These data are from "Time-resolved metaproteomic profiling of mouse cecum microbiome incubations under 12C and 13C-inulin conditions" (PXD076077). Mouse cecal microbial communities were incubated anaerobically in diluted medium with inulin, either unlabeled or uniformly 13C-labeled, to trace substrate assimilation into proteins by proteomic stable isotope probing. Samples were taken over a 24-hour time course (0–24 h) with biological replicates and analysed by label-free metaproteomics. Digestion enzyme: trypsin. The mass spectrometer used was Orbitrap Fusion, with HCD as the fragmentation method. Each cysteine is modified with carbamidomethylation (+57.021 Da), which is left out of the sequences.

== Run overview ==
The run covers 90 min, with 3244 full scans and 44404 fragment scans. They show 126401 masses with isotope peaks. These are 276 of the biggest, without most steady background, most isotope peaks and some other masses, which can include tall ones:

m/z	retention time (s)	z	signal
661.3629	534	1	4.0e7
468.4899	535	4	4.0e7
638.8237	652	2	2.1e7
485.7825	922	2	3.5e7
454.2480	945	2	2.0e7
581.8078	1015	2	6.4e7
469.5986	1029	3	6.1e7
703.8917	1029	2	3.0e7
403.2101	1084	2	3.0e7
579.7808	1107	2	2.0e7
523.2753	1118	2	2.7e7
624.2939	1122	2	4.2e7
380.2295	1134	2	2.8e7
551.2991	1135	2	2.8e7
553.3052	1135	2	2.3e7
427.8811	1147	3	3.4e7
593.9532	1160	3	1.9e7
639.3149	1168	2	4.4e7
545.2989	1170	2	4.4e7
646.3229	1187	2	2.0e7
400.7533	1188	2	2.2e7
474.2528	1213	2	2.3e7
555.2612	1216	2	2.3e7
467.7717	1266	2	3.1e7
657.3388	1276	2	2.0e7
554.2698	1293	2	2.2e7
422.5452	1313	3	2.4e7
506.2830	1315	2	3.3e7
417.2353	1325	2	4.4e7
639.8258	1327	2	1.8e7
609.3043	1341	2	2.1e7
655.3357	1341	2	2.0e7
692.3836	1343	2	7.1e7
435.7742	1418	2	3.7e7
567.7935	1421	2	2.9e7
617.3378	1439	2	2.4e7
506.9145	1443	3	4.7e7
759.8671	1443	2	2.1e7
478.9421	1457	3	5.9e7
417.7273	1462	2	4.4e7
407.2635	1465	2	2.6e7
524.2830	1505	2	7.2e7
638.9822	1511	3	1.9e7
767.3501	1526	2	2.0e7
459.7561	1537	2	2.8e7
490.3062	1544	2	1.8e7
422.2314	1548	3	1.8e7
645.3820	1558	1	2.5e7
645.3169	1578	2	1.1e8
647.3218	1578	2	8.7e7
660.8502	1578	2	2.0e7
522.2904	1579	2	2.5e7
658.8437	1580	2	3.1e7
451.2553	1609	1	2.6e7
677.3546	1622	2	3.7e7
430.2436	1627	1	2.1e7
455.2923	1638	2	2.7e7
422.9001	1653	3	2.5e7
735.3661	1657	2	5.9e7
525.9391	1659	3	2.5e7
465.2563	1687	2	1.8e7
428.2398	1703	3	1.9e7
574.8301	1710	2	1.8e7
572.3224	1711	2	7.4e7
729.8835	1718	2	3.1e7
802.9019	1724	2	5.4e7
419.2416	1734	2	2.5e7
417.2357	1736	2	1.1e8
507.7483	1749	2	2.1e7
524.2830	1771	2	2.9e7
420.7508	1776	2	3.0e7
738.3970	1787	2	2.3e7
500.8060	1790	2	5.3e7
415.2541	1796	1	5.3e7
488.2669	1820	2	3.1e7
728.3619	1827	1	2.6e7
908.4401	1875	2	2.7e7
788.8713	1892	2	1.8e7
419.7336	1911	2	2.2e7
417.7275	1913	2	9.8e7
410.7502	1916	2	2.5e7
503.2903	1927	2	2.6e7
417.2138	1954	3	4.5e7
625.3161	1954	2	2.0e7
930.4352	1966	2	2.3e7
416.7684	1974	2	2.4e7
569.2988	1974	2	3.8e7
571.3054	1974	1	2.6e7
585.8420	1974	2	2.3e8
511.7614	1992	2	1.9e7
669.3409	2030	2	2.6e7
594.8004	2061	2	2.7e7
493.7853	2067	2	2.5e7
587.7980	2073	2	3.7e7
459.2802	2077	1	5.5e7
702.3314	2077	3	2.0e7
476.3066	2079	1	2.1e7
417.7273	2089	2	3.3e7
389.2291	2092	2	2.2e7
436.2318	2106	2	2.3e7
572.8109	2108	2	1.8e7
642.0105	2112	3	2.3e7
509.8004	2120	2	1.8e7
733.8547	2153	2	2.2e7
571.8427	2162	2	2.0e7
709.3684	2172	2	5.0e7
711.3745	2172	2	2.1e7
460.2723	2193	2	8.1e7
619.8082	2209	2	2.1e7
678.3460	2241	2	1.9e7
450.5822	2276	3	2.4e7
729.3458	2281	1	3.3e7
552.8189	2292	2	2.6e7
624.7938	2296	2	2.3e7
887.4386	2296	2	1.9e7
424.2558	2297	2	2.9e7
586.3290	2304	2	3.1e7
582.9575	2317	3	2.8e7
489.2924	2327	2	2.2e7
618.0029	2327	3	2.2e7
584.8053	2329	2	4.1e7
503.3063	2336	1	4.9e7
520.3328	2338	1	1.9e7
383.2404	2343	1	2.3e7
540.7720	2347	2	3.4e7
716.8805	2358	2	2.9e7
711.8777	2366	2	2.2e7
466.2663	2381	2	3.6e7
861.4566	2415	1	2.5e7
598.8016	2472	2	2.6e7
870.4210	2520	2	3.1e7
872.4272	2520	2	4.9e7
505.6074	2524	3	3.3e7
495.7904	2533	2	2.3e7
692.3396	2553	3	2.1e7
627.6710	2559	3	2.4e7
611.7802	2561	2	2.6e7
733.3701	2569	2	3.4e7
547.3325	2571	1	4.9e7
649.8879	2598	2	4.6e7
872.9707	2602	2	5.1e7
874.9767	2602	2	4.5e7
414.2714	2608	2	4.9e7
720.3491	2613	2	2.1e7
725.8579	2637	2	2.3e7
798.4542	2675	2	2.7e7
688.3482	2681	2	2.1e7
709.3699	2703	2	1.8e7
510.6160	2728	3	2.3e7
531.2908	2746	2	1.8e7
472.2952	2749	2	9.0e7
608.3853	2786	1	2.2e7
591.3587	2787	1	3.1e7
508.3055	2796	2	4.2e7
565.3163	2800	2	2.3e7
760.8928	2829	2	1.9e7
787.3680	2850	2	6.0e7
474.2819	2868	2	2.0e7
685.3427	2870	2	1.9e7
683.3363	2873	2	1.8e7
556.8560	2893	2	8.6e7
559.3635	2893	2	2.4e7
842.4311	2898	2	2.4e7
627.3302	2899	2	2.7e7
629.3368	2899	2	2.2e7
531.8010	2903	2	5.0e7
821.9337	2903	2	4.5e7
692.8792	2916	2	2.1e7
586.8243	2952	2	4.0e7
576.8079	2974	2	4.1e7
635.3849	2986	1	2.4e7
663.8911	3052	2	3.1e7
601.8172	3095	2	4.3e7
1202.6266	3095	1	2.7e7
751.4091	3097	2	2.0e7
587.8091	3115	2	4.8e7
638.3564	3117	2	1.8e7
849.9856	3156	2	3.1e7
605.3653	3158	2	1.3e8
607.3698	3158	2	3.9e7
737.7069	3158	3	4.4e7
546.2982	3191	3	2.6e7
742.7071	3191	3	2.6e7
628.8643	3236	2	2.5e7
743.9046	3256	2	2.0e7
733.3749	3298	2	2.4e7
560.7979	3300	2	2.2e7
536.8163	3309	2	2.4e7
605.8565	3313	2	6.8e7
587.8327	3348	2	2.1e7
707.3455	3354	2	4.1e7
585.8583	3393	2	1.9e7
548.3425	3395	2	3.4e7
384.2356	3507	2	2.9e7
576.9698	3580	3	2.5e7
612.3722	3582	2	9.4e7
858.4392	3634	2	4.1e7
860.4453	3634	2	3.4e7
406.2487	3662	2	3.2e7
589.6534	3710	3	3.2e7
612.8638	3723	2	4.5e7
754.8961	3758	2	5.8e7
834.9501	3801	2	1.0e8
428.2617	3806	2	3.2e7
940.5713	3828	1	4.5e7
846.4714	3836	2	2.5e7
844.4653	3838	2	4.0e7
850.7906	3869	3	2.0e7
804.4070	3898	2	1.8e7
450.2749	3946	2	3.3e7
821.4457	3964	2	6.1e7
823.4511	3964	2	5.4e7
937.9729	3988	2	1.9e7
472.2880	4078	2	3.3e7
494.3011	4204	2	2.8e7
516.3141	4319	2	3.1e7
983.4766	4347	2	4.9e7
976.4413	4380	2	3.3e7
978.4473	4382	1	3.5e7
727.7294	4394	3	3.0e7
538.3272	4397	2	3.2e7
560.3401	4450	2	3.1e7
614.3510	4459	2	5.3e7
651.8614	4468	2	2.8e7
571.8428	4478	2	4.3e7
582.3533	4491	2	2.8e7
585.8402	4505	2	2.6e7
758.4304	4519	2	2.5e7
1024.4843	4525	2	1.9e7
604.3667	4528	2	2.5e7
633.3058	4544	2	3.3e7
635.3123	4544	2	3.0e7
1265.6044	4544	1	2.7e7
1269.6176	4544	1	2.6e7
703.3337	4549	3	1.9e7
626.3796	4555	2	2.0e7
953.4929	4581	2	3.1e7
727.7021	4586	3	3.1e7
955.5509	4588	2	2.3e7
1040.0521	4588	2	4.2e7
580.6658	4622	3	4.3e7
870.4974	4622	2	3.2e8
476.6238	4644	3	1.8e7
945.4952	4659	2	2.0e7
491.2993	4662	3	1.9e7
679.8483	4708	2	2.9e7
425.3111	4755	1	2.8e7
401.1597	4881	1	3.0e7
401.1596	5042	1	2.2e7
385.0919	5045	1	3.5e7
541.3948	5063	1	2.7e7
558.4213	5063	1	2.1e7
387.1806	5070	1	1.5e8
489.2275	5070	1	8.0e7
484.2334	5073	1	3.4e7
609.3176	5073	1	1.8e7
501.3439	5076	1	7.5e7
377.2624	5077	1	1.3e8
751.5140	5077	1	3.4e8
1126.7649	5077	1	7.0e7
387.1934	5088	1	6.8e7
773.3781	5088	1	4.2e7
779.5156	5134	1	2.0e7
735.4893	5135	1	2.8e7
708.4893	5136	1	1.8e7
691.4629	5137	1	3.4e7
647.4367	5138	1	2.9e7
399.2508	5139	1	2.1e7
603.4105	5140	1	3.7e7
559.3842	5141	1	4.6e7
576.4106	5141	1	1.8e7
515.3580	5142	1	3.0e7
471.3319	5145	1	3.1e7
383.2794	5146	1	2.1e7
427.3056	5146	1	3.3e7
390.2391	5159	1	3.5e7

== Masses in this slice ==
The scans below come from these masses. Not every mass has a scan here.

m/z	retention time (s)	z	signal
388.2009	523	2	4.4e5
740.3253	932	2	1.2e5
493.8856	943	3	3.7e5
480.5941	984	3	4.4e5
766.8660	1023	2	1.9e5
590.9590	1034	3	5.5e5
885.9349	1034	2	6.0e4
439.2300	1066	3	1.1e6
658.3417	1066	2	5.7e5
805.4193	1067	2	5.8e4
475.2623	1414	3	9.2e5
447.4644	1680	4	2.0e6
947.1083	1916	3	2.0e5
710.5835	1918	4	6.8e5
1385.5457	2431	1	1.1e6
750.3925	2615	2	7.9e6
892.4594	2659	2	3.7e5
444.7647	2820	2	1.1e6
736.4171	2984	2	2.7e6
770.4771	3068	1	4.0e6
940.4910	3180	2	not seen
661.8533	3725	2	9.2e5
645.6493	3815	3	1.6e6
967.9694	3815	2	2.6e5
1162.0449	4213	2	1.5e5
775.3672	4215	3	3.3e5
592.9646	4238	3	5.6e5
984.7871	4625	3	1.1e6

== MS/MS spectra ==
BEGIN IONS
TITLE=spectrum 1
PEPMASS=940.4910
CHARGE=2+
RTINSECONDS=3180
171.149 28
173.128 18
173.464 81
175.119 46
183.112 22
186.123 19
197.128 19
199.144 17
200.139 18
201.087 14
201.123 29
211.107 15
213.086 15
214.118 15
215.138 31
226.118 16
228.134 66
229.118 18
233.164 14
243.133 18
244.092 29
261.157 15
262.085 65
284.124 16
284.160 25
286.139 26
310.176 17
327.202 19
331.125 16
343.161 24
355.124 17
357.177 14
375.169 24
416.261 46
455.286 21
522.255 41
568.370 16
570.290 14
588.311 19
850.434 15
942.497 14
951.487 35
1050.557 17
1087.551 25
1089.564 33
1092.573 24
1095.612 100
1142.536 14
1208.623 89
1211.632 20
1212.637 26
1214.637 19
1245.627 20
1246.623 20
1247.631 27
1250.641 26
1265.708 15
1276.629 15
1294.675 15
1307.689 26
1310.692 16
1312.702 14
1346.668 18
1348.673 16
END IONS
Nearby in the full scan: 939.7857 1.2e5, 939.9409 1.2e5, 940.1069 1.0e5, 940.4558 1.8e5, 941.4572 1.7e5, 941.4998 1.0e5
What each peak is:
175.119: y(1) +R
416.261: y(4) +GIA
588.311: y(6) +GD
850.434: y(8) +YV
951.487: y(9) +T
1050.557: y(10) +V
1208.623: y(12) +GT
1307.689: y(13) +V
228.134: b(2) +LN
327.202: b(3) +V
570.290: b(5) +NE
211.107: b(2)-NH3
310.176: b(3)-NH3
200.139: a(2)
286.139: int EVG
343.161: int VNE
357.177: int DGIA
Sequence: LNVNEVGTVTYVGDGIAR isolated at M+3, more likely than not, 70%; else LNVN(+0.98)EVGTVTYVGDGIAR isolated at M+2, less likely, 15%
The extra dalton could be deamidation or an isotope peak.

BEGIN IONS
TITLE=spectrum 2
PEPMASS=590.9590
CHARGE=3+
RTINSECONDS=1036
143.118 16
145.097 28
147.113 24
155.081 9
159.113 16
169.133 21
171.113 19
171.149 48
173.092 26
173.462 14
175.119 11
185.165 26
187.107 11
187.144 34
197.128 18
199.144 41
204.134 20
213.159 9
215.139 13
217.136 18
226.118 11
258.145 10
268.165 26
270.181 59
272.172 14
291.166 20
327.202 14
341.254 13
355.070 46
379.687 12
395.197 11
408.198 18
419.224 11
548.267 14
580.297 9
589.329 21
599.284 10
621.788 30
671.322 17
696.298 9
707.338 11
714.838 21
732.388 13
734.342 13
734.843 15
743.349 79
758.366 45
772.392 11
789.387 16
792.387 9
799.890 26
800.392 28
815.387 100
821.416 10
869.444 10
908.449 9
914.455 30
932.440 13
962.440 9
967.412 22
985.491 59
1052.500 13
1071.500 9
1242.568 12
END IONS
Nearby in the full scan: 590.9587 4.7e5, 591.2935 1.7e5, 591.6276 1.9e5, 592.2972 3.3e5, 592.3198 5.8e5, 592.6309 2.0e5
What each peak is:
147.113: y(1) +K
204.134: y(2) +G
291.166: y(3) +S
419.224: y(4) +Q
548.267: y(5) +Q(+0.98)
732.388: y(7) +AL
869.444: y(8) +H
1071.500: y(10) +SD
1242.568: y(12) +GN
621.788: y(12)++
671.322: y(13)++ +V
714.838: y(14)++ +S
743.349: y(15)++ +G
799.890: y(16)++ +I
173.092: b(2) +AT
187.107: y(2)-NH3
734.342: y(15)-H2O++
734.843: y(15)-NH3++
155.081: b(2)-H2O
268.165: b(3)-H2O
145.097: a(2)
258.145: int IGS
800.392: y(16)++ isotope
Sequence: ATIGSVGNSDHALQ(+0.98)QSGK, highly likely, 95%

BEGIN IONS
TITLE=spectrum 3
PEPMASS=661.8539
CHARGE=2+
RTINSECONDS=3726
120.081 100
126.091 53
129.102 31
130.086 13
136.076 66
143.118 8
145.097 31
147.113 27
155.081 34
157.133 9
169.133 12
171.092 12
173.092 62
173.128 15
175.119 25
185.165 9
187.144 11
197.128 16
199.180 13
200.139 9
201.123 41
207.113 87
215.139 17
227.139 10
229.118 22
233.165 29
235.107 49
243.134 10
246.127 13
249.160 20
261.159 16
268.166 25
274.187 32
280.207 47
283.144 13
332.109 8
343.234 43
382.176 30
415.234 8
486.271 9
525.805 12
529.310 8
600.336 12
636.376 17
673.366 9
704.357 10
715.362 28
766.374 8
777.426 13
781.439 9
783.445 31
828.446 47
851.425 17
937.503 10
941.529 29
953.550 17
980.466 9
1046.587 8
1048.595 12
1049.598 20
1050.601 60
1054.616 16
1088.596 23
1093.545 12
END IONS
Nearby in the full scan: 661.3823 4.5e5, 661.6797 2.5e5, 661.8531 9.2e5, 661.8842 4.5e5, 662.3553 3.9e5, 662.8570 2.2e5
What each peak is:
147.113: y(1) +K
343.234: y(3) +PV
600.336: y(5) +QE
715.362: y(6) +D
828.446: y(7) +L
941.529: y(8) +L
1088.596: y(9) +F
235.107: b(2) +SF
382.176: b(3) +F
851.425: b(7)
980.466: b(8) +E
129.102: y(1)-H2O
130.086: y(1)-NH3
207.113: a(2)
120.081: imm. F
Sequence: SFFLLDQEPVK, almost certain, 99%

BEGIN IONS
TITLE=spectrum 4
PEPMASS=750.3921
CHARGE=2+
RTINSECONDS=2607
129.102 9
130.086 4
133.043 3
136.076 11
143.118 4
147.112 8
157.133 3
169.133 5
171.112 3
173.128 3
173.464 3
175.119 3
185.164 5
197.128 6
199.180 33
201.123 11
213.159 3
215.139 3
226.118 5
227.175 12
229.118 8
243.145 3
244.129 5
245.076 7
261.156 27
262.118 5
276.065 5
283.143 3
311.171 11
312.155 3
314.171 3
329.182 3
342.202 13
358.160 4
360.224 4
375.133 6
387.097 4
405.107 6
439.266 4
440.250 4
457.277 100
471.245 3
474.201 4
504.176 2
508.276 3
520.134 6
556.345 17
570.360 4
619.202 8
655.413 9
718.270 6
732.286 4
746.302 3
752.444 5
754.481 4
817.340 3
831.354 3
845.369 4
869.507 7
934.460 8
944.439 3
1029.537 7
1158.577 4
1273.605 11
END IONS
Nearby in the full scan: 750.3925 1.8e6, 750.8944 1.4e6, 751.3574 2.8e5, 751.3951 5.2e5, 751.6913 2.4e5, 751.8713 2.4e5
What each peak is:
147.112: y(1) +K
261.156: y(2) +N
360.224: y(3) +V
457.277: y(4) +P
556.345: y(5) +V
655.413: y(6) +V
754.481: y(7) +V
869.507: y(8) +D
1029.537: y(9) +C
1158.577: y(10) +E
1273.605: y(11) +D
227.175: b(2) +LL
342.202: b(3) +D
471.245: b(4) +E
746.302: b(6) +CD
845.369: b(7) +V
944.439: b(8) +V
129.102: y(1)-H2O
130.086: y(1)-NH3
243.145: y(2)-H2O
244.129: y(2)-NH3
439.266: y(4)-H2O
440.250: y(4)-NH3
199.180: a(2)
169.133: int VP-CO
197.128: int VP
201.123: int LD-CO
229.118: int LD
245.076: int DE
276.065: int CD
311.171: int PVN
314.171: int DVV
358.160: int LDE
375.133: int CDV
387.097: int DEC-H2O
405.107: int DEC
474.201: int CDVV
504.176: int ECDV
520.134: int DECD
133.043: imm. C(cam)
Sequence: LLDECDVVVPVNK, almost certain, 99%

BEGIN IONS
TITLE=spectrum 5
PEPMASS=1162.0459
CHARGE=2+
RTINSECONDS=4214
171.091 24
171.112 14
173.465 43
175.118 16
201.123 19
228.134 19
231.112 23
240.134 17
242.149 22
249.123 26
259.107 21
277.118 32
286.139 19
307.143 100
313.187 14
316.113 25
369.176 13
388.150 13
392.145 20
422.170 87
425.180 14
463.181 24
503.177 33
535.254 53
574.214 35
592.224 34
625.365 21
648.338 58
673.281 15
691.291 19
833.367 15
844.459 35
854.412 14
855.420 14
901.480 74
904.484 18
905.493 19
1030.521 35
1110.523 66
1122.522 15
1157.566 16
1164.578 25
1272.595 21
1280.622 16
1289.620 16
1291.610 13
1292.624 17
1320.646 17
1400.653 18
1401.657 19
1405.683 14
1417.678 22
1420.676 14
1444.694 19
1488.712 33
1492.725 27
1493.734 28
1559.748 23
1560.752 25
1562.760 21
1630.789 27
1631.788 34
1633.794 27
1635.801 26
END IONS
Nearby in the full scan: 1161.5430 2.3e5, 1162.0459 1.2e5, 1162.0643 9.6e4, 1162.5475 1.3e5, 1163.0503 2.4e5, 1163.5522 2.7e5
What each peak is:
307.143: y(2) +CK
422.170: y(3) +D
535.254: y(4) +I
648.338: y(5) +L
844.459: y(7) +PV
901.480: y(8) +G
1030.521: y(9) +E
1289.620: y(11) +QM
1417.678: y(12) +Q
1488.712: y(13) +A
1559.748: y(14) +A
1630.789: y(15) +A
277.118: b(2) +EF
592.224: b(5) +EDA
691.291: b(6) +V
833.367: b(8) +AA
1272.595: y(11)-NH3
1400.653: y(12)-NH3
259.107: b(2)-H2O
388.150: b(3)-H2O
503.177: b(4)-H2O
574.214: b(5)-H2O
673.281: b(6)-H2O
249.123: a(2)
171.112: int AV
242.149: int AVA
286.139: int DAV
313.187: int AVAA
316.113: int EDA
392.145: int FED
463.181: int FEDA
1401.657: y(12)-NH3 isotope
1560.752: y(14) isotope
1631.788: y(15) isotope
Sequence: EFEDAVAAAQQMEGPVLIDCK isolated at M+2, almost certain, 99%

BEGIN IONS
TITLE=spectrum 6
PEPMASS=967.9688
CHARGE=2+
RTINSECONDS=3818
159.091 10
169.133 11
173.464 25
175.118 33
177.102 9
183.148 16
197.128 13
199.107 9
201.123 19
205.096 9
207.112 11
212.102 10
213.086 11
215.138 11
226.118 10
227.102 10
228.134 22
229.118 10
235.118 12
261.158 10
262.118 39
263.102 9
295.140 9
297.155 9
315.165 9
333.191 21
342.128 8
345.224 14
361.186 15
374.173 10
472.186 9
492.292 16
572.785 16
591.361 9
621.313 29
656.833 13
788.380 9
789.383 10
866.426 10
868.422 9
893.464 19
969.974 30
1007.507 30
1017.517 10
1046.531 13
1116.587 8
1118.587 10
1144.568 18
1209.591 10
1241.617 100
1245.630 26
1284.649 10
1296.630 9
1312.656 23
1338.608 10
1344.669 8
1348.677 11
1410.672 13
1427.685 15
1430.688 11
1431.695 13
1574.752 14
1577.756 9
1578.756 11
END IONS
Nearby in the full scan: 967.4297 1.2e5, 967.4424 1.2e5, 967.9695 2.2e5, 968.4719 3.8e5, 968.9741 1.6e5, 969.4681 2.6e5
What each peak is:
175.118: y(1) +R
345.224: y(3) +GL
492.292: y(4) +F
591.361: y(5) +V
893.464: y(8) +CAA
1007.507: y(9) +N
1144.568: y(10) +H
572.785: y(10)++
1241.617: y(11) +P
621.313: y(11)++
1312.656: y(12) +A
656.833: y(12)++
1427.685: y(13) +D
1574.752: y(14) +F
205.096: b(2) +GF
262.118: b(3) +G
361.186: b(4) +V
177.102: a(2)
333.191: a(4)
235.118: int PH
263.102: int FD
Sequence: GFGVFDAPHNCAAVFGLR, almost certain, 99%

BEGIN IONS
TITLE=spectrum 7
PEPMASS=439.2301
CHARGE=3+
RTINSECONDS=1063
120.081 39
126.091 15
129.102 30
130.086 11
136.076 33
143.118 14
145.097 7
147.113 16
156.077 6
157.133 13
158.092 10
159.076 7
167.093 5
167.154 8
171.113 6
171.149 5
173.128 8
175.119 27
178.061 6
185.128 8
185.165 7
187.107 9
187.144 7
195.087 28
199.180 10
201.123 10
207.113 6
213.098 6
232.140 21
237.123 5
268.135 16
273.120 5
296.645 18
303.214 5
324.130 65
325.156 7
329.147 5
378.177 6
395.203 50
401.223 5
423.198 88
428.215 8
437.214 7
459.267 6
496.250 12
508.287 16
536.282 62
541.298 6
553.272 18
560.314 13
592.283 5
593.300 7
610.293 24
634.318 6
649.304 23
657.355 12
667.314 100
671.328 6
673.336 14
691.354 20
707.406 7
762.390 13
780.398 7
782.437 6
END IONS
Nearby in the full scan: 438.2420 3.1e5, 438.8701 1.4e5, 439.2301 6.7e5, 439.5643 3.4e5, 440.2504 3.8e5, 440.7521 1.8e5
What each peak is:
175.119: y(1) +R
232.140: y(2) +G
395.203: y(3) +Y
496.250: y(4) +T
553.272: y(5) +G
610.293: y(6) +G
667.314: y(7) +G
780.398: y(8) +I
195.087: b(2) +GH
324.130: b(3) +E
423.198: b(4) +V
536.282: b(5) +I
158.092: y(1)-NH3
378.177: y(3)-NH3
268.135: y(5)-H2O++
592.283: y(6)-H2O
296.645: y(6)-H2O++
649.304: y(7)-H2O
325.156: y(7)-H2O++
762.390: y(8)-H2O
167.093: a(2)
508.287: a(5)
143.118: int IG-CO
159.076: int GT
171.113: int IG
273.120: int GGGT
136.076: imm. Y
Sequence: GHEVIIGGGTYGR, almost certain, 99%

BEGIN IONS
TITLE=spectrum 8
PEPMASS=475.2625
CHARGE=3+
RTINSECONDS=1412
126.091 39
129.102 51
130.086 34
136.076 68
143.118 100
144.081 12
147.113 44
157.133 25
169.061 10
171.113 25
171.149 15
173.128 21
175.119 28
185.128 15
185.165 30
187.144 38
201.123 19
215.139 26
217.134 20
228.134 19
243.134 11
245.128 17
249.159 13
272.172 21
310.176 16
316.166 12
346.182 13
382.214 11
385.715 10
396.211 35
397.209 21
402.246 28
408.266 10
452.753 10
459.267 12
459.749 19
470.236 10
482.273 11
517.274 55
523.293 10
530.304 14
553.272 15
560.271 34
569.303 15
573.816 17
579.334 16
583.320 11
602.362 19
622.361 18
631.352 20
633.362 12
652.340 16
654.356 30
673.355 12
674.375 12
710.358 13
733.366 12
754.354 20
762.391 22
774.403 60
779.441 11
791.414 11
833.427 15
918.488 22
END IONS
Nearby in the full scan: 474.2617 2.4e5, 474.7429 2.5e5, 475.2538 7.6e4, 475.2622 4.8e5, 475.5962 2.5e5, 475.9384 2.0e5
What each peak is:
147.113: y(1) +K
633.362: y(5)
385.715: y(6)++ +H
482.273: b(4)
583.320: b(5) +T
654.356: b(6) +A
791.414: b(7) +H
396.211: b(7)++
452.753: b(8)++ +I
517.274: b(9)++ +E
573.816: b(10)++ +L
129.102: y(1)-H2O
130.086: y(1)-NH3
Sequence: VRPD(+14.02)TAHIELMK, about even, 60%; else VR(+14.02)PDTAHIELMK, less likely, 30%
Same sequence; the site is what is uncertain.

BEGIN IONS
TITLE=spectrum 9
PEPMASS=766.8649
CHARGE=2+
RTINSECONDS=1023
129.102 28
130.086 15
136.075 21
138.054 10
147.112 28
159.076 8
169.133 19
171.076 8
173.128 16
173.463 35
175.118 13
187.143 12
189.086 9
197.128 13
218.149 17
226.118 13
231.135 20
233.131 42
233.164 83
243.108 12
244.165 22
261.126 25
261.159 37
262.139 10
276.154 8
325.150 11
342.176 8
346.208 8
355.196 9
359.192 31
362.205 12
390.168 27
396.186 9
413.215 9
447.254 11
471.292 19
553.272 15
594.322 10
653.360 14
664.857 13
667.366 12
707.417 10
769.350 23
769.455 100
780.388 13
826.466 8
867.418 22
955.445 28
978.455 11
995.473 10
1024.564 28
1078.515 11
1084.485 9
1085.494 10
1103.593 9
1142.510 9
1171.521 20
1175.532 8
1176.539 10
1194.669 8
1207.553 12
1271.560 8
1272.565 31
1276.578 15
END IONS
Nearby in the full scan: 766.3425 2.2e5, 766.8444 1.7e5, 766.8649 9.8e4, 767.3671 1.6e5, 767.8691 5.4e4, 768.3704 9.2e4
What each peak is:
147.112: y(1) +K
262.139: y(2) +D
359.192: y(3) +P
553.272: y(5) +GH
769.350: y(7) +SE
955.445: y(9) +SV
1084.485: y(10) +E
1171.521: y(11) +S
1272.565: y(12) +T
261.159: b(2) +LF
362.205: b(3) +T
129.102: y(1)-H2O
130.086: y(1)-NH3
233.164: a(2)
1085.494: y(10) isotope
Sequence: LFTSESVSEGHPDK, almost certain, 99%

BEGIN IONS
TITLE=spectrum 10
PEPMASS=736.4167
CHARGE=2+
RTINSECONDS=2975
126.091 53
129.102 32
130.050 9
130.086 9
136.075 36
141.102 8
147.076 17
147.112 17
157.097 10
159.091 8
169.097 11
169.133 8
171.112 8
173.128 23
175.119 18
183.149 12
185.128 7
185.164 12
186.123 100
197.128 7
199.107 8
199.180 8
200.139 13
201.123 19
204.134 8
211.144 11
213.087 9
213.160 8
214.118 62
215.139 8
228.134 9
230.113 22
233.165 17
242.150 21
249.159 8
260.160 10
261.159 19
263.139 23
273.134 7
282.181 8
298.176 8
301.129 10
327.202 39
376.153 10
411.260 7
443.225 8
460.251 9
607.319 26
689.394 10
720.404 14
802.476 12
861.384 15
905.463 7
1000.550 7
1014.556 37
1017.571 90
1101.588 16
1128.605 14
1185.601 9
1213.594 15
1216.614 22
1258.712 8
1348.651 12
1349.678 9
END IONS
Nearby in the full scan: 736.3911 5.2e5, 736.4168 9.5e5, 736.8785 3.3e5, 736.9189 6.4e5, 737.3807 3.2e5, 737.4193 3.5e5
What each peak is: no assignments
Sequence: no confident match

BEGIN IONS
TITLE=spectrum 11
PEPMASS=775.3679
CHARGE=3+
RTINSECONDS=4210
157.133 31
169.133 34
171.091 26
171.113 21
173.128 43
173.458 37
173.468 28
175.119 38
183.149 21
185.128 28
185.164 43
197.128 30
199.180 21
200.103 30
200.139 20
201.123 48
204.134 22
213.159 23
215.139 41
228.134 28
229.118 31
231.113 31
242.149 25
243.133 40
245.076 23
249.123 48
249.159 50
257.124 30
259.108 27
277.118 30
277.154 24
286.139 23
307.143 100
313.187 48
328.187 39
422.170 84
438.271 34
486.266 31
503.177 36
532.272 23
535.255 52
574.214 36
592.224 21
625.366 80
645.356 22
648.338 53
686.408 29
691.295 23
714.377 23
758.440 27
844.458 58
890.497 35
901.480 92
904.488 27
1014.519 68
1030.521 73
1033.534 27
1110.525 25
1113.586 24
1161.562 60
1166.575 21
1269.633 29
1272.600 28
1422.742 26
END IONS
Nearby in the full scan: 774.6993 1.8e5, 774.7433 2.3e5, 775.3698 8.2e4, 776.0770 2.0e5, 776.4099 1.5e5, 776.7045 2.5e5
What each peak is:
307.143: y(2) +CK
422.170: y(3) +D
535.255: y(4) +I
648.338: y(5) +L
844.458: y(7) +PV
901.480: y(8) +G
1030.521: y(9) +E
1161.562: y(10) +M
277.118: b(2) +EF
592.224: b(5) +EDA
691.295: b(6) +V
1272.600: y(11)-NH3
259.108: b(2)-H2O
503.177: b(4)-H2O
574.214: b(5)-H2O
249.123: a(2)
242.149: int AVA
286.139: int DAV
313.187: int AVAA
Sequence: EFEDAVAAAQQMEGPVLIDCK isolated at M+3, almost certain, 99%

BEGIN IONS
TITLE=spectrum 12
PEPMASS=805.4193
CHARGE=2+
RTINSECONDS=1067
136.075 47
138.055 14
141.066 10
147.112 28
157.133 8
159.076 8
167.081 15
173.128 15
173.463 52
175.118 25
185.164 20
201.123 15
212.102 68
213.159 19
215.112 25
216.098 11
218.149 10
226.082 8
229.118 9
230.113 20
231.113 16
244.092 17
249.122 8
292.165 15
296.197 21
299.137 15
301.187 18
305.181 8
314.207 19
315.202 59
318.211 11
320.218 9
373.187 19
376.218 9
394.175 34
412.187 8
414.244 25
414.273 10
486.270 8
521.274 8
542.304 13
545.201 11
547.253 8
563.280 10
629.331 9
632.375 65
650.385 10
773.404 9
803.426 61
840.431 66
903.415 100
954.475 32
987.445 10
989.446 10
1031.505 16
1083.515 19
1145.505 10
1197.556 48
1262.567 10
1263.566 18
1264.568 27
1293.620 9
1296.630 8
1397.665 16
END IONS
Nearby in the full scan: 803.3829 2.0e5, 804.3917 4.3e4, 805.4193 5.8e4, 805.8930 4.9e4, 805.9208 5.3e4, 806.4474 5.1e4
What each peak is:
175.118: y(1) +R
414.244: y(4) +PAA
542.304: y(6) +GA
629.331: y(7) +S
840.431: y(9) +PN
954.475: y(10) +N
1083.515: y(11) +E
1197.556: y(12) +N
1296.630: y(13) +V
1397.665: y(14) +T
213.159: b(2) +IV
314.207: b(3) +T
296.197: b(3)-H2O
185.164: a(2)
216.098: int SGA
Sequence: IVTVNENPNSGAPAAR, almost certain, 99%

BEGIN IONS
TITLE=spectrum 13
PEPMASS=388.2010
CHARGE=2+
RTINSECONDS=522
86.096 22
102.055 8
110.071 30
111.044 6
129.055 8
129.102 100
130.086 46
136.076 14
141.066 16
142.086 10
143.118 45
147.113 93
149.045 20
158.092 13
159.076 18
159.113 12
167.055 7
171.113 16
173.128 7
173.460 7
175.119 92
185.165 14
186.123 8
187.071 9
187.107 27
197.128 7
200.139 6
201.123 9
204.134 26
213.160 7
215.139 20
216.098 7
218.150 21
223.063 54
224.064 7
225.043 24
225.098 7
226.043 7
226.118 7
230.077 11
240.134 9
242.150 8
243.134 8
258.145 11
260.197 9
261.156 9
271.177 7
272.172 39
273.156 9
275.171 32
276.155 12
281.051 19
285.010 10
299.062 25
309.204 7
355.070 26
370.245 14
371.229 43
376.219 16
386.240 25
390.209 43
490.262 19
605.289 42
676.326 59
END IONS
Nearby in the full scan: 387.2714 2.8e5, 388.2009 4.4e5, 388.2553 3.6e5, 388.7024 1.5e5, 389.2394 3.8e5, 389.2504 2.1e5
What each peak is:
147.113: y(1) +K
218.150: y(2) +A
275.171: y(3) +G
376.219: y(4) +T
490.262: y(5) +N
605.289: y(6) +D
676.326: y(7) +A
171.113: b(2) +VA
129.102: y(1)-H2O
130.086: y(1)-NH3
200.139: y(2)-H2O
201.123: y(2)-NH3
143.118: a(2)
258.145: a(3)
Sequence: VADNTGAK, almost certain, 99%

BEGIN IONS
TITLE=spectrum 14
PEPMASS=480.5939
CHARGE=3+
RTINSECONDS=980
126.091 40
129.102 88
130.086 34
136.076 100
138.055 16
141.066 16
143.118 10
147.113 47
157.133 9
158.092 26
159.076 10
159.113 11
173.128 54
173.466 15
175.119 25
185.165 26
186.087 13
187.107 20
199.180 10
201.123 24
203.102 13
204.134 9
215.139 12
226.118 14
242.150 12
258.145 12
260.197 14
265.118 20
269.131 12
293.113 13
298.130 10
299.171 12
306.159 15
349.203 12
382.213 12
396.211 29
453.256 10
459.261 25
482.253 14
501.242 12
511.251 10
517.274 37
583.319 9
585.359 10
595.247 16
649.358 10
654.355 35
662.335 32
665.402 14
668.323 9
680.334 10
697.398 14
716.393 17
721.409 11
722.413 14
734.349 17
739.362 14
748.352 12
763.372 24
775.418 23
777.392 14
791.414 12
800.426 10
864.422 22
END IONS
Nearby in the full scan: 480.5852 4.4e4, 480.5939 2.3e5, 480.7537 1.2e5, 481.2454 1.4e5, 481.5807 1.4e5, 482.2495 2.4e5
What each peak is:
147.113: y(1) +K
649.358: y(5)
583.319: b(5)
654.355: b(6) +A
791.414: b(7) +H
396.211: b(7)++
517.274: b(9)++ +IE
129.102: y(1)-H2O
130.086: y(1)-NH3
585.359: y(5)-CH4SO
662.335: y(11)-NH3++
459.261: parent-CH4SO+++
Sequence: VRPD(+14.02)TAHIELM(+15.99)K, less likely, 25%; else VR(+14.02)PDTAHIELM(+15.99)K, less likely, 15%
Same sequence; the site is what is uncertain.

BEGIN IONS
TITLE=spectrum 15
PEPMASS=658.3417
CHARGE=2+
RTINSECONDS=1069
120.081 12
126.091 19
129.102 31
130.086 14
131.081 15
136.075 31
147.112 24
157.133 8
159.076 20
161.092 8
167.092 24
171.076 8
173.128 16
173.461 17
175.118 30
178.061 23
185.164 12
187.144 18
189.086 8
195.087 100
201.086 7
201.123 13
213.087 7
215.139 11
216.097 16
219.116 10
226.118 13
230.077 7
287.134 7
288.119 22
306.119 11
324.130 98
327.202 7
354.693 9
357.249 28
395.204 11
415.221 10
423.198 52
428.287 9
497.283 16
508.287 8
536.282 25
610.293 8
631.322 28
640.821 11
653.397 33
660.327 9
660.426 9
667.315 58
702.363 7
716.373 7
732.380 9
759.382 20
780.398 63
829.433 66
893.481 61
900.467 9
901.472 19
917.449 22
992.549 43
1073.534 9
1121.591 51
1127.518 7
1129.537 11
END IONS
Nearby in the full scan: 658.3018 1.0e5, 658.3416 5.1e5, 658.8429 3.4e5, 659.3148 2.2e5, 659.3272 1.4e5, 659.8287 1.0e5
The same neutral mass as scan 7, at another charge and at about the same time. Recurring here: that scan's b(3), b(4), b(5), y(1), y(3), y(6), y(7) and y(8).
What each peak is:
175.118: y(1) +R
395.204: y(3) +YG
610.293: y(6) +GGT
667.315: y(7) +G
780.398: y(8) +I
893.481: y(9) +I
992.549: y(10) +V
1121.591: y(11) +E
195.087: b(2) +GH
324.130: b(3) +E
423.198: b(4) +V
536.282: b(5) +I
306.119: b(3)-H2O
167.092: a(2)
508.287: a(5)
131.081: int GT-CO
159.076: int GT
216.097: int GGT
136.075: imm. Y
Sequence: GHEVIIGGGTYGR, almost certain, 99%

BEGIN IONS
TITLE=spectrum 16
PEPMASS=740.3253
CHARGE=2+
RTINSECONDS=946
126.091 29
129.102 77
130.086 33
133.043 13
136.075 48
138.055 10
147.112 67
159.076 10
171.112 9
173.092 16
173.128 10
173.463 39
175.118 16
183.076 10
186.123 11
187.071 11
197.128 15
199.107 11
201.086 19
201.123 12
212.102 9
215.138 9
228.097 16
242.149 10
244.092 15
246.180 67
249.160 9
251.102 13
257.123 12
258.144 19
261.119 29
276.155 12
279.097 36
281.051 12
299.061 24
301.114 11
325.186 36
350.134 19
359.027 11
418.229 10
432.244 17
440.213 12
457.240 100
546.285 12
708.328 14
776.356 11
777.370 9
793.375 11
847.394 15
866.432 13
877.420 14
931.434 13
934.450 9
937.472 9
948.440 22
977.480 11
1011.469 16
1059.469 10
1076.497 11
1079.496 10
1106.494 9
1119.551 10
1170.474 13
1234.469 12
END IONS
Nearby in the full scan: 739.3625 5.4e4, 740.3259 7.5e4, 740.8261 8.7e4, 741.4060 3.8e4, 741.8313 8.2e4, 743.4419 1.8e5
What each peak is:
147.112: y(1) +K
246.180: y(2) +V
418.229: y(4) +GD
793.375: y(7) +DM(+15.99)I
279.097: b(2) +YD
350.134: b(3) +A
1234.469: b(11)
129.102: y(1)-H2O
130.086: y(1)-NH3
776.356: y(7)-NH3
866.432: y(8)-CH4SO
937.472: y(9)-CH4SO
1170.474: b(11)-CH4SO
251.102: a(2)
708.328: parent-CH4SO++
136.075: imm. Y
Sequence: YDAEAHDM(+15.99)IGDVK, almost certain, 99%

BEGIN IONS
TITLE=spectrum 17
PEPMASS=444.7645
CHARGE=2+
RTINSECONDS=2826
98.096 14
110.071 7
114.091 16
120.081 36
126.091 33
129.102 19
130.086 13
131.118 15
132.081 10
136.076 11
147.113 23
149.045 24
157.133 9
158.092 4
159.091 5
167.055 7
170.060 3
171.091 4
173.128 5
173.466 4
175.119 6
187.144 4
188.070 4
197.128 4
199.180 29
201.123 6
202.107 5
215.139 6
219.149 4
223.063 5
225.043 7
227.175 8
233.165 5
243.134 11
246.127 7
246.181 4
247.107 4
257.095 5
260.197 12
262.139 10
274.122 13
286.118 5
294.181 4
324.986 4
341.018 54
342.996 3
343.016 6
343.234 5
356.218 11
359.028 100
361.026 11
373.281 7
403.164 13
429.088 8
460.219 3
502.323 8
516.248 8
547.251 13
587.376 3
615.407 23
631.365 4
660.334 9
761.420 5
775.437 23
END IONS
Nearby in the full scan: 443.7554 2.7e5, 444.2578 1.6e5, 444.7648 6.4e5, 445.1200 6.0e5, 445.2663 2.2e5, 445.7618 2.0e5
What each peak is:
147.113: y(1) +K
260.197: y(2) +L
373.281: y(3) +L
502.323: y(4) +E
615.407: y(5) +L
775.437: y(6) +C
274.122: b(2) +LC
516.248: b(4) +LE
129.102: y(1)-H2O
130.086: y(1)-NH3
246.127: a(2)
Sequence: LCLELLK, less likely, 20%; else ICLELLK, less likely, 20%; else ICLELIK, less likely, 20%; else LCIELLK, less likely, 20%
I/L variants: identical fragment masses.

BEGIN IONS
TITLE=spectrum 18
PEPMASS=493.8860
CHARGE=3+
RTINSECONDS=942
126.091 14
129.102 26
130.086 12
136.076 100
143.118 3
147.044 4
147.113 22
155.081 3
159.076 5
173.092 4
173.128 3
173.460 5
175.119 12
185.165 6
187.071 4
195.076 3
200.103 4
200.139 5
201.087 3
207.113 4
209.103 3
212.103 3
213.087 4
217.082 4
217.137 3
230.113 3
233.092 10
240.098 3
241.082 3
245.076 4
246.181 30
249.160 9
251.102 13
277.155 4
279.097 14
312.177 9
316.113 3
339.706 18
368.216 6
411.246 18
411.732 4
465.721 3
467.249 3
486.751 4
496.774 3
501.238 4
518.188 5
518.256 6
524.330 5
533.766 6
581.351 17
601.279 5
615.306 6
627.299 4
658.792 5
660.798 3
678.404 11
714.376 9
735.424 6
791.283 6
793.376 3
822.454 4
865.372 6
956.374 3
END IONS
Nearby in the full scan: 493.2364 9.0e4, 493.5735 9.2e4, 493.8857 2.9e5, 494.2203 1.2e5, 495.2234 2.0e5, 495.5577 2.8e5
Same neutral mass as scan 16, in a different charge state and at about the same time. Recurring here: scan 16's b(2), y(1), y(2) and y(7).
What each peak is:
147.113: y(1) +K
246.181: y(2) +V
793.376: y(7)
465.721: y(8)++ +H
501.238: y(9)++ +A
601.279: y(11)++ +AE
658.792: y(12)++ +D
279.097: b(2) +YD
129.102: y(1)-H2O
130.086: y(1)-NH3
251.102: a(2)
316.113: int DAE
136.076: imm. Y
Sequence: YDAEAHDM(+15.99)IGDVK, almost certain, 99%

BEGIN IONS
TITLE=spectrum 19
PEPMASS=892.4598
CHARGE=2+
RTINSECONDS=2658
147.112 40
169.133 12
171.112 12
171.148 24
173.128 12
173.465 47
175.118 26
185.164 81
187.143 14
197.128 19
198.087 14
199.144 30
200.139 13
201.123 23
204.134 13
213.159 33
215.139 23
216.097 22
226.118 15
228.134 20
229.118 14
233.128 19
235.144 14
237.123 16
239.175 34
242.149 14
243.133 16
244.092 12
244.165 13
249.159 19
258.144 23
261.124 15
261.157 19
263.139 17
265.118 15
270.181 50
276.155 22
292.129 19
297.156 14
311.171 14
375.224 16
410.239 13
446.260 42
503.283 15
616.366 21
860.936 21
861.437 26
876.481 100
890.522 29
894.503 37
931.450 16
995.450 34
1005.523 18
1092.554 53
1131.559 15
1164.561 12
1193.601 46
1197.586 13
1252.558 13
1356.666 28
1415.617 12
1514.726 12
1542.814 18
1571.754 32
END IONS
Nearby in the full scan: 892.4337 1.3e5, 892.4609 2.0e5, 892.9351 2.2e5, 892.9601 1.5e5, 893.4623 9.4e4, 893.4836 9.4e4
What each peak is:
147.112: y(1) +K
276.155: y(2) +E
375.224: y(3) +V
446.260: y(4) +A
616.366: y(6) +GI
876.481: y(8) +PY
1005.523: y(9) +E
1092.554: y(10) +S
1193.601: y(11) +T
1356.666: y(12) +Y
1514.726: y(14) +GT
1571.754: y(15) +G
213.159: b(2) +LV
270.181: b(3) +G
258.144: y(2)-H2O
410.239: b(5)-H2O
185.164: a(2)
171.112: int GI
198.087: int GGT-H2O
201.123: int VE-CO
216.097: int GGT
229.118: int VE
233.128: int PY-CO
237.123: int TY-CO
242.149: int GIA
261.124: int PY
265.118: int TY
Sequence: LVGGTYTSEPYGIAVEK, almost certain, 99%

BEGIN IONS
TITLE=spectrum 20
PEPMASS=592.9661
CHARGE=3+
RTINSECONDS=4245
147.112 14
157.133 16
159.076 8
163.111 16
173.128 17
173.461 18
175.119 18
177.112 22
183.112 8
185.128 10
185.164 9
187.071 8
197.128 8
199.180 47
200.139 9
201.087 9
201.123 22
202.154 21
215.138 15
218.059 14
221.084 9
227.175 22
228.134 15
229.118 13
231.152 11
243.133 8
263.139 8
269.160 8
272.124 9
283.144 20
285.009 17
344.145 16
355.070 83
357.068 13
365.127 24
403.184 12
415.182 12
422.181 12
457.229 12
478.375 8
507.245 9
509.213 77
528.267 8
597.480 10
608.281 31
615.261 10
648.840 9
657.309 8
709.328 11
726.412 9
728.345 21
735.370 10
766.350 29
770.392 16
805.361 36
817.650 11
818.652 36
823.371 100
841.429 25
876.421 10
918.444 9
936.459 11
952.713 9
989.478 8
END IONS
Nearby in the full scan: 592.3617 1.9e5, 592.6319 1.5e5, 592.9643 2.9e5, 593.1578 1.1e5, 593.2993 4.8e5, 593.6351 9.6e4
What each peak is:
175.119: y(1) +R
876.421: y(7)
507.245: y(8)++ +H
648.840: y(11)++ +GLL
218.059: b(2) +CG
365.127: b(3) +F
Sequence: CGFLGLLHMDVVQER isolated at M+3, more likely than not, 65%

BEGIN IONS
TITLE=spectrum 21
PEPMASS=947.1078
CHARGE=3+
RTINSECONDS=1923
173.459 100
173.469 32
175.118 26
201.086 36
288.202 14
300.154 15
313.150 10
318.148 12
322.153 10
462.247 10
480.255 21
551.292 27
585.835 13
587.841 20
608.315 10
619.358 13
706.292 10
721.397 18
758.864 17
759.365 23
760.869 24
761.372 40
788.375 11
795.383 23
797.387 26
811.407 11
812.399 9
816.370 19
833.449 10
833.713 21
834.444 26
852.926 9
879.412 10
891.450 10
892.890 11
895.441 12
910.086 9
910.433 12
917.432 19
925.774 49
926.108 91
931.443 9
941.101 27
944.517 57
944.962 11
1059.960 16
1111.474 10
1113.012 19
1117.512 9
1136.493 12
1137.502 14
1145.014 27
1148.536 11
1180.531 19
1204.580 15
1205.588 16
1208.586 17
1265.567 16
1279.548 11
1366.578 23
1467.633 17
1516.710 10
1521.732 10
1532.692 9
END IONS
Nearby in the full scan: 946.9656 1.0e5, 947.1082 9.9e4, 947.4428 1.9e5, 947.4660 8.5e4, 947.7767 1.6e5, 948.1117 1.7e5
What each peak is:
175.118: y(1) +R
322.153: y(2) +M(+15.99)
619.358: y(5) +IAL
1137.502: y(9)
1265.567: y(10) +Q
816.370: y(14)++
1059.960: y(19)++
1145.014: y(21)++ +GI
1180.531: y(22)++ +A
480.255: b(5)
551.292: b(6) +A
608.315: b(7) +G
721.397: b(8) +I
1208.586: b(13)
1113.012: y(21)-CH4SO++
1136.493: y(21)-NH3++
1148.536: y(22)-CH4SO++
462.247: b(5)-H2O
925.774: parent-CH4SO+++
941.101: parent-H2O+++
300.154: int DIA
926.108: parent-CH4SO+++ isotope
Sequence: IGATHAGISVGEDGATHQCNEDIALM(+15.99)R, highly likely, 90%

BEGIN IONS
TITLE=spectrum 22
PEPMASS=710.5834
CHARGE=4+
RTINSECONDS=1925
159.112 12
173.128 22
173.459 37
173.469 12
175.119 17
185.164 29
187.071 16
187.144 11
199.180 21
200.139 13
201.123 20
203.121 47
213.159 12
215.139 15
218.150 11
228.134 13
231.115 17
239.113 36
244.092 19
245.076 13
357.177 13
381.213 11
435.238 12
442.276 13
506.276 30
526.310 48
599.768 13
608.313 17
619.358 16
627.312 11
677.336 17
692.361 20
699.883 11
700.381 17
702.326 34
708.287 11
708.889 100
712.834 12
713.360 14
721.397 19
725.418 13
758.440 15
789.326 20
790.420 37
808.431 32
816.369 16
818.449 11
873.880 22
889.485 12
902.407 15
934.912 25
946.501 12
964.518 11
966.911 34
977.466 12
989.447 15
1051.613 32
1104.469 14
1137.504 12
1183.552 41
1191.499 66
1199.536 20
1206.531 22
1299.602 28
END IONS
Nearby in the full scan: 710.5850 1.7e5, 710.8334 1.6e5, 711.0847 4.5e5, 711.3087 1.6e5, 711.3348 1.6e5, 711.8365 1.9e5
Same neutral mass as scan 21, in a different charge state and at about the same time. Recurring here: that scan's b(7), b(8), y(1), y(5), y(9) and y(14)++.
What each peak is:
175.119: y(1) +R
435.238: y(3) +LM(+15.99)
506.276: y(4) +A
619.358: y(5) +I
977.466: y(8) +NED
1137.504: y(9) +C
816.369: y(14)++
873.880: y(15)++ +D
966.911: y(17)++ +GE
608.313: b(7)
721.397: b(8) +I
808.431: b(9) +S
964.518: b(11) +VG
442.276: y(4)-CH4SO
934.912: y(17)-CH4SO++
790.420: b(9)-H2O
889.485: b(10)-H2O
946.501: b(11)-H2O
244.092: int DGA
Sequence: IGATHAGISVGEDGATHQCNEDIALM(+15.99)R, almost certain, 99%

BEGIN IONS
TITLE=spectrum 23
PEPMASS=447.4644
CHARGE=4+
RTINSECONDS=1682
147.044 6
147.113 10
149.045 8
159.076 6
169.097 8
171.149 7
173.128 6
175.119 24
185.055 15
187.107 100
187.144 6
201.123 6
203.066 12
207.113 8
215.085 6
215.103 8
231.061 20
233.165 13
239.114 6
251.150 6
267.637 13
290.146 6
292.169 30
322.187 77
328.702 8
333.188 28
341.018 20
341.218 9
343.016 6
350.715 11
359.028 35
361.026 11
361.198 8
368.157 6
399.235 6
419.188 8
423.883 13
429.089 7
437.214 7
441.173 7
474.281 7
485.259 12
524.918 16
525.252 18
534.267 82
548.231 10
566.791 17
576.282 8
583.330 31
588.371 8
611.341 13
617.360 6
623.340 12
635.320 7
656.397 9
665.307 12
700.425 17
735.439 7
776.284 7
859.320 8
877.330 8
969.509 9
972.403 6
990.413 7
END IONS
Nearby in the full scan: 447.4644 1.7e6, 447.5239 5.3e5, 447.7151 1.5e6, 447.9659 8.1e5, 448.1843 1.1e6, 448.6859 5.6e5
What each peak is: no assignments
Sequence: none found

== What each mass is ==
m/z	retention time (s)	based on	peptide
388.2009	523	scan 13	VADNTGAK
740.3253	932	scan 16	YDAEAHDM(+15.99)IGDVK
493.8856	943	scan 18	YDAEAHDM(+15.99)IGDVK
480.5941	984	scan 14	VRPD(+14.02)TAHIELM(+15.99)K (only a guess)
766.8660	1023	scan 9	LFTSESVSEGHPDK
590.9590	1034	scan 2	ATIGSVGNSDHALQ(+0.98)QSGK
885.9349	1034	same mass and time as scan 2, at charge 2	ATIGSVGNSDHALQ(+0.98)QSGK
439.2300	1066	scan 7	GHEVIIGGGTYGR
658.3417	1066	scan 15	GHEVIIGGGTYGR
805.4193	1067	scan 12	IVTVNENPNSGAPAAR
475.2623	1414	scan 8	VRPD(+14.02)TAHIELMK (site uncertain)
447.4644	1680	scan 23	unknown
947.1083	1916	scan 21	IGATHAGISVGEDGATHQCNEDIALM(+15.99)R
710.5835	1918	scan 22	IGATHAGISVGEDGATHQCNEDIALM(+15.99)R
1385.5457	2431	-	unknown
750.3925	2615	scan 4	LLDECDVVVPVNK
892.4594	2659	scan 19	LVGGTYTSEPYGIAVEK
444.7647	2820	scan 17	LCLELLK (only a guess)
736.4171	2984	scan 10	unknown
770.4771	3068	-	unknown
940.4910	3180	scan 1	LNVNEVGTVTYVGDGIAR isolated at M+3 (uncertain)
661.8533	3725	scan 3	SFFLLDQEPVK
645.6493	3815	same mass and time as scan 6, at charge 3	GFGVFDAPHNCAAVFGLR
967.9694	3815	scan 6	GFGVFDAPHNCAAVFGLR
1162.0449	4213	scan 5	EFEDAVAAAQQMEGPVLIDCK isolated at M+2
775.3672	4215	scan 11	EFEDAVAAAQQMEGPVLIDCK isolated at M+3
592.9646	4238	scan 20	CGFLGLLHMDVVQER isolated at M+3 (uncertain)
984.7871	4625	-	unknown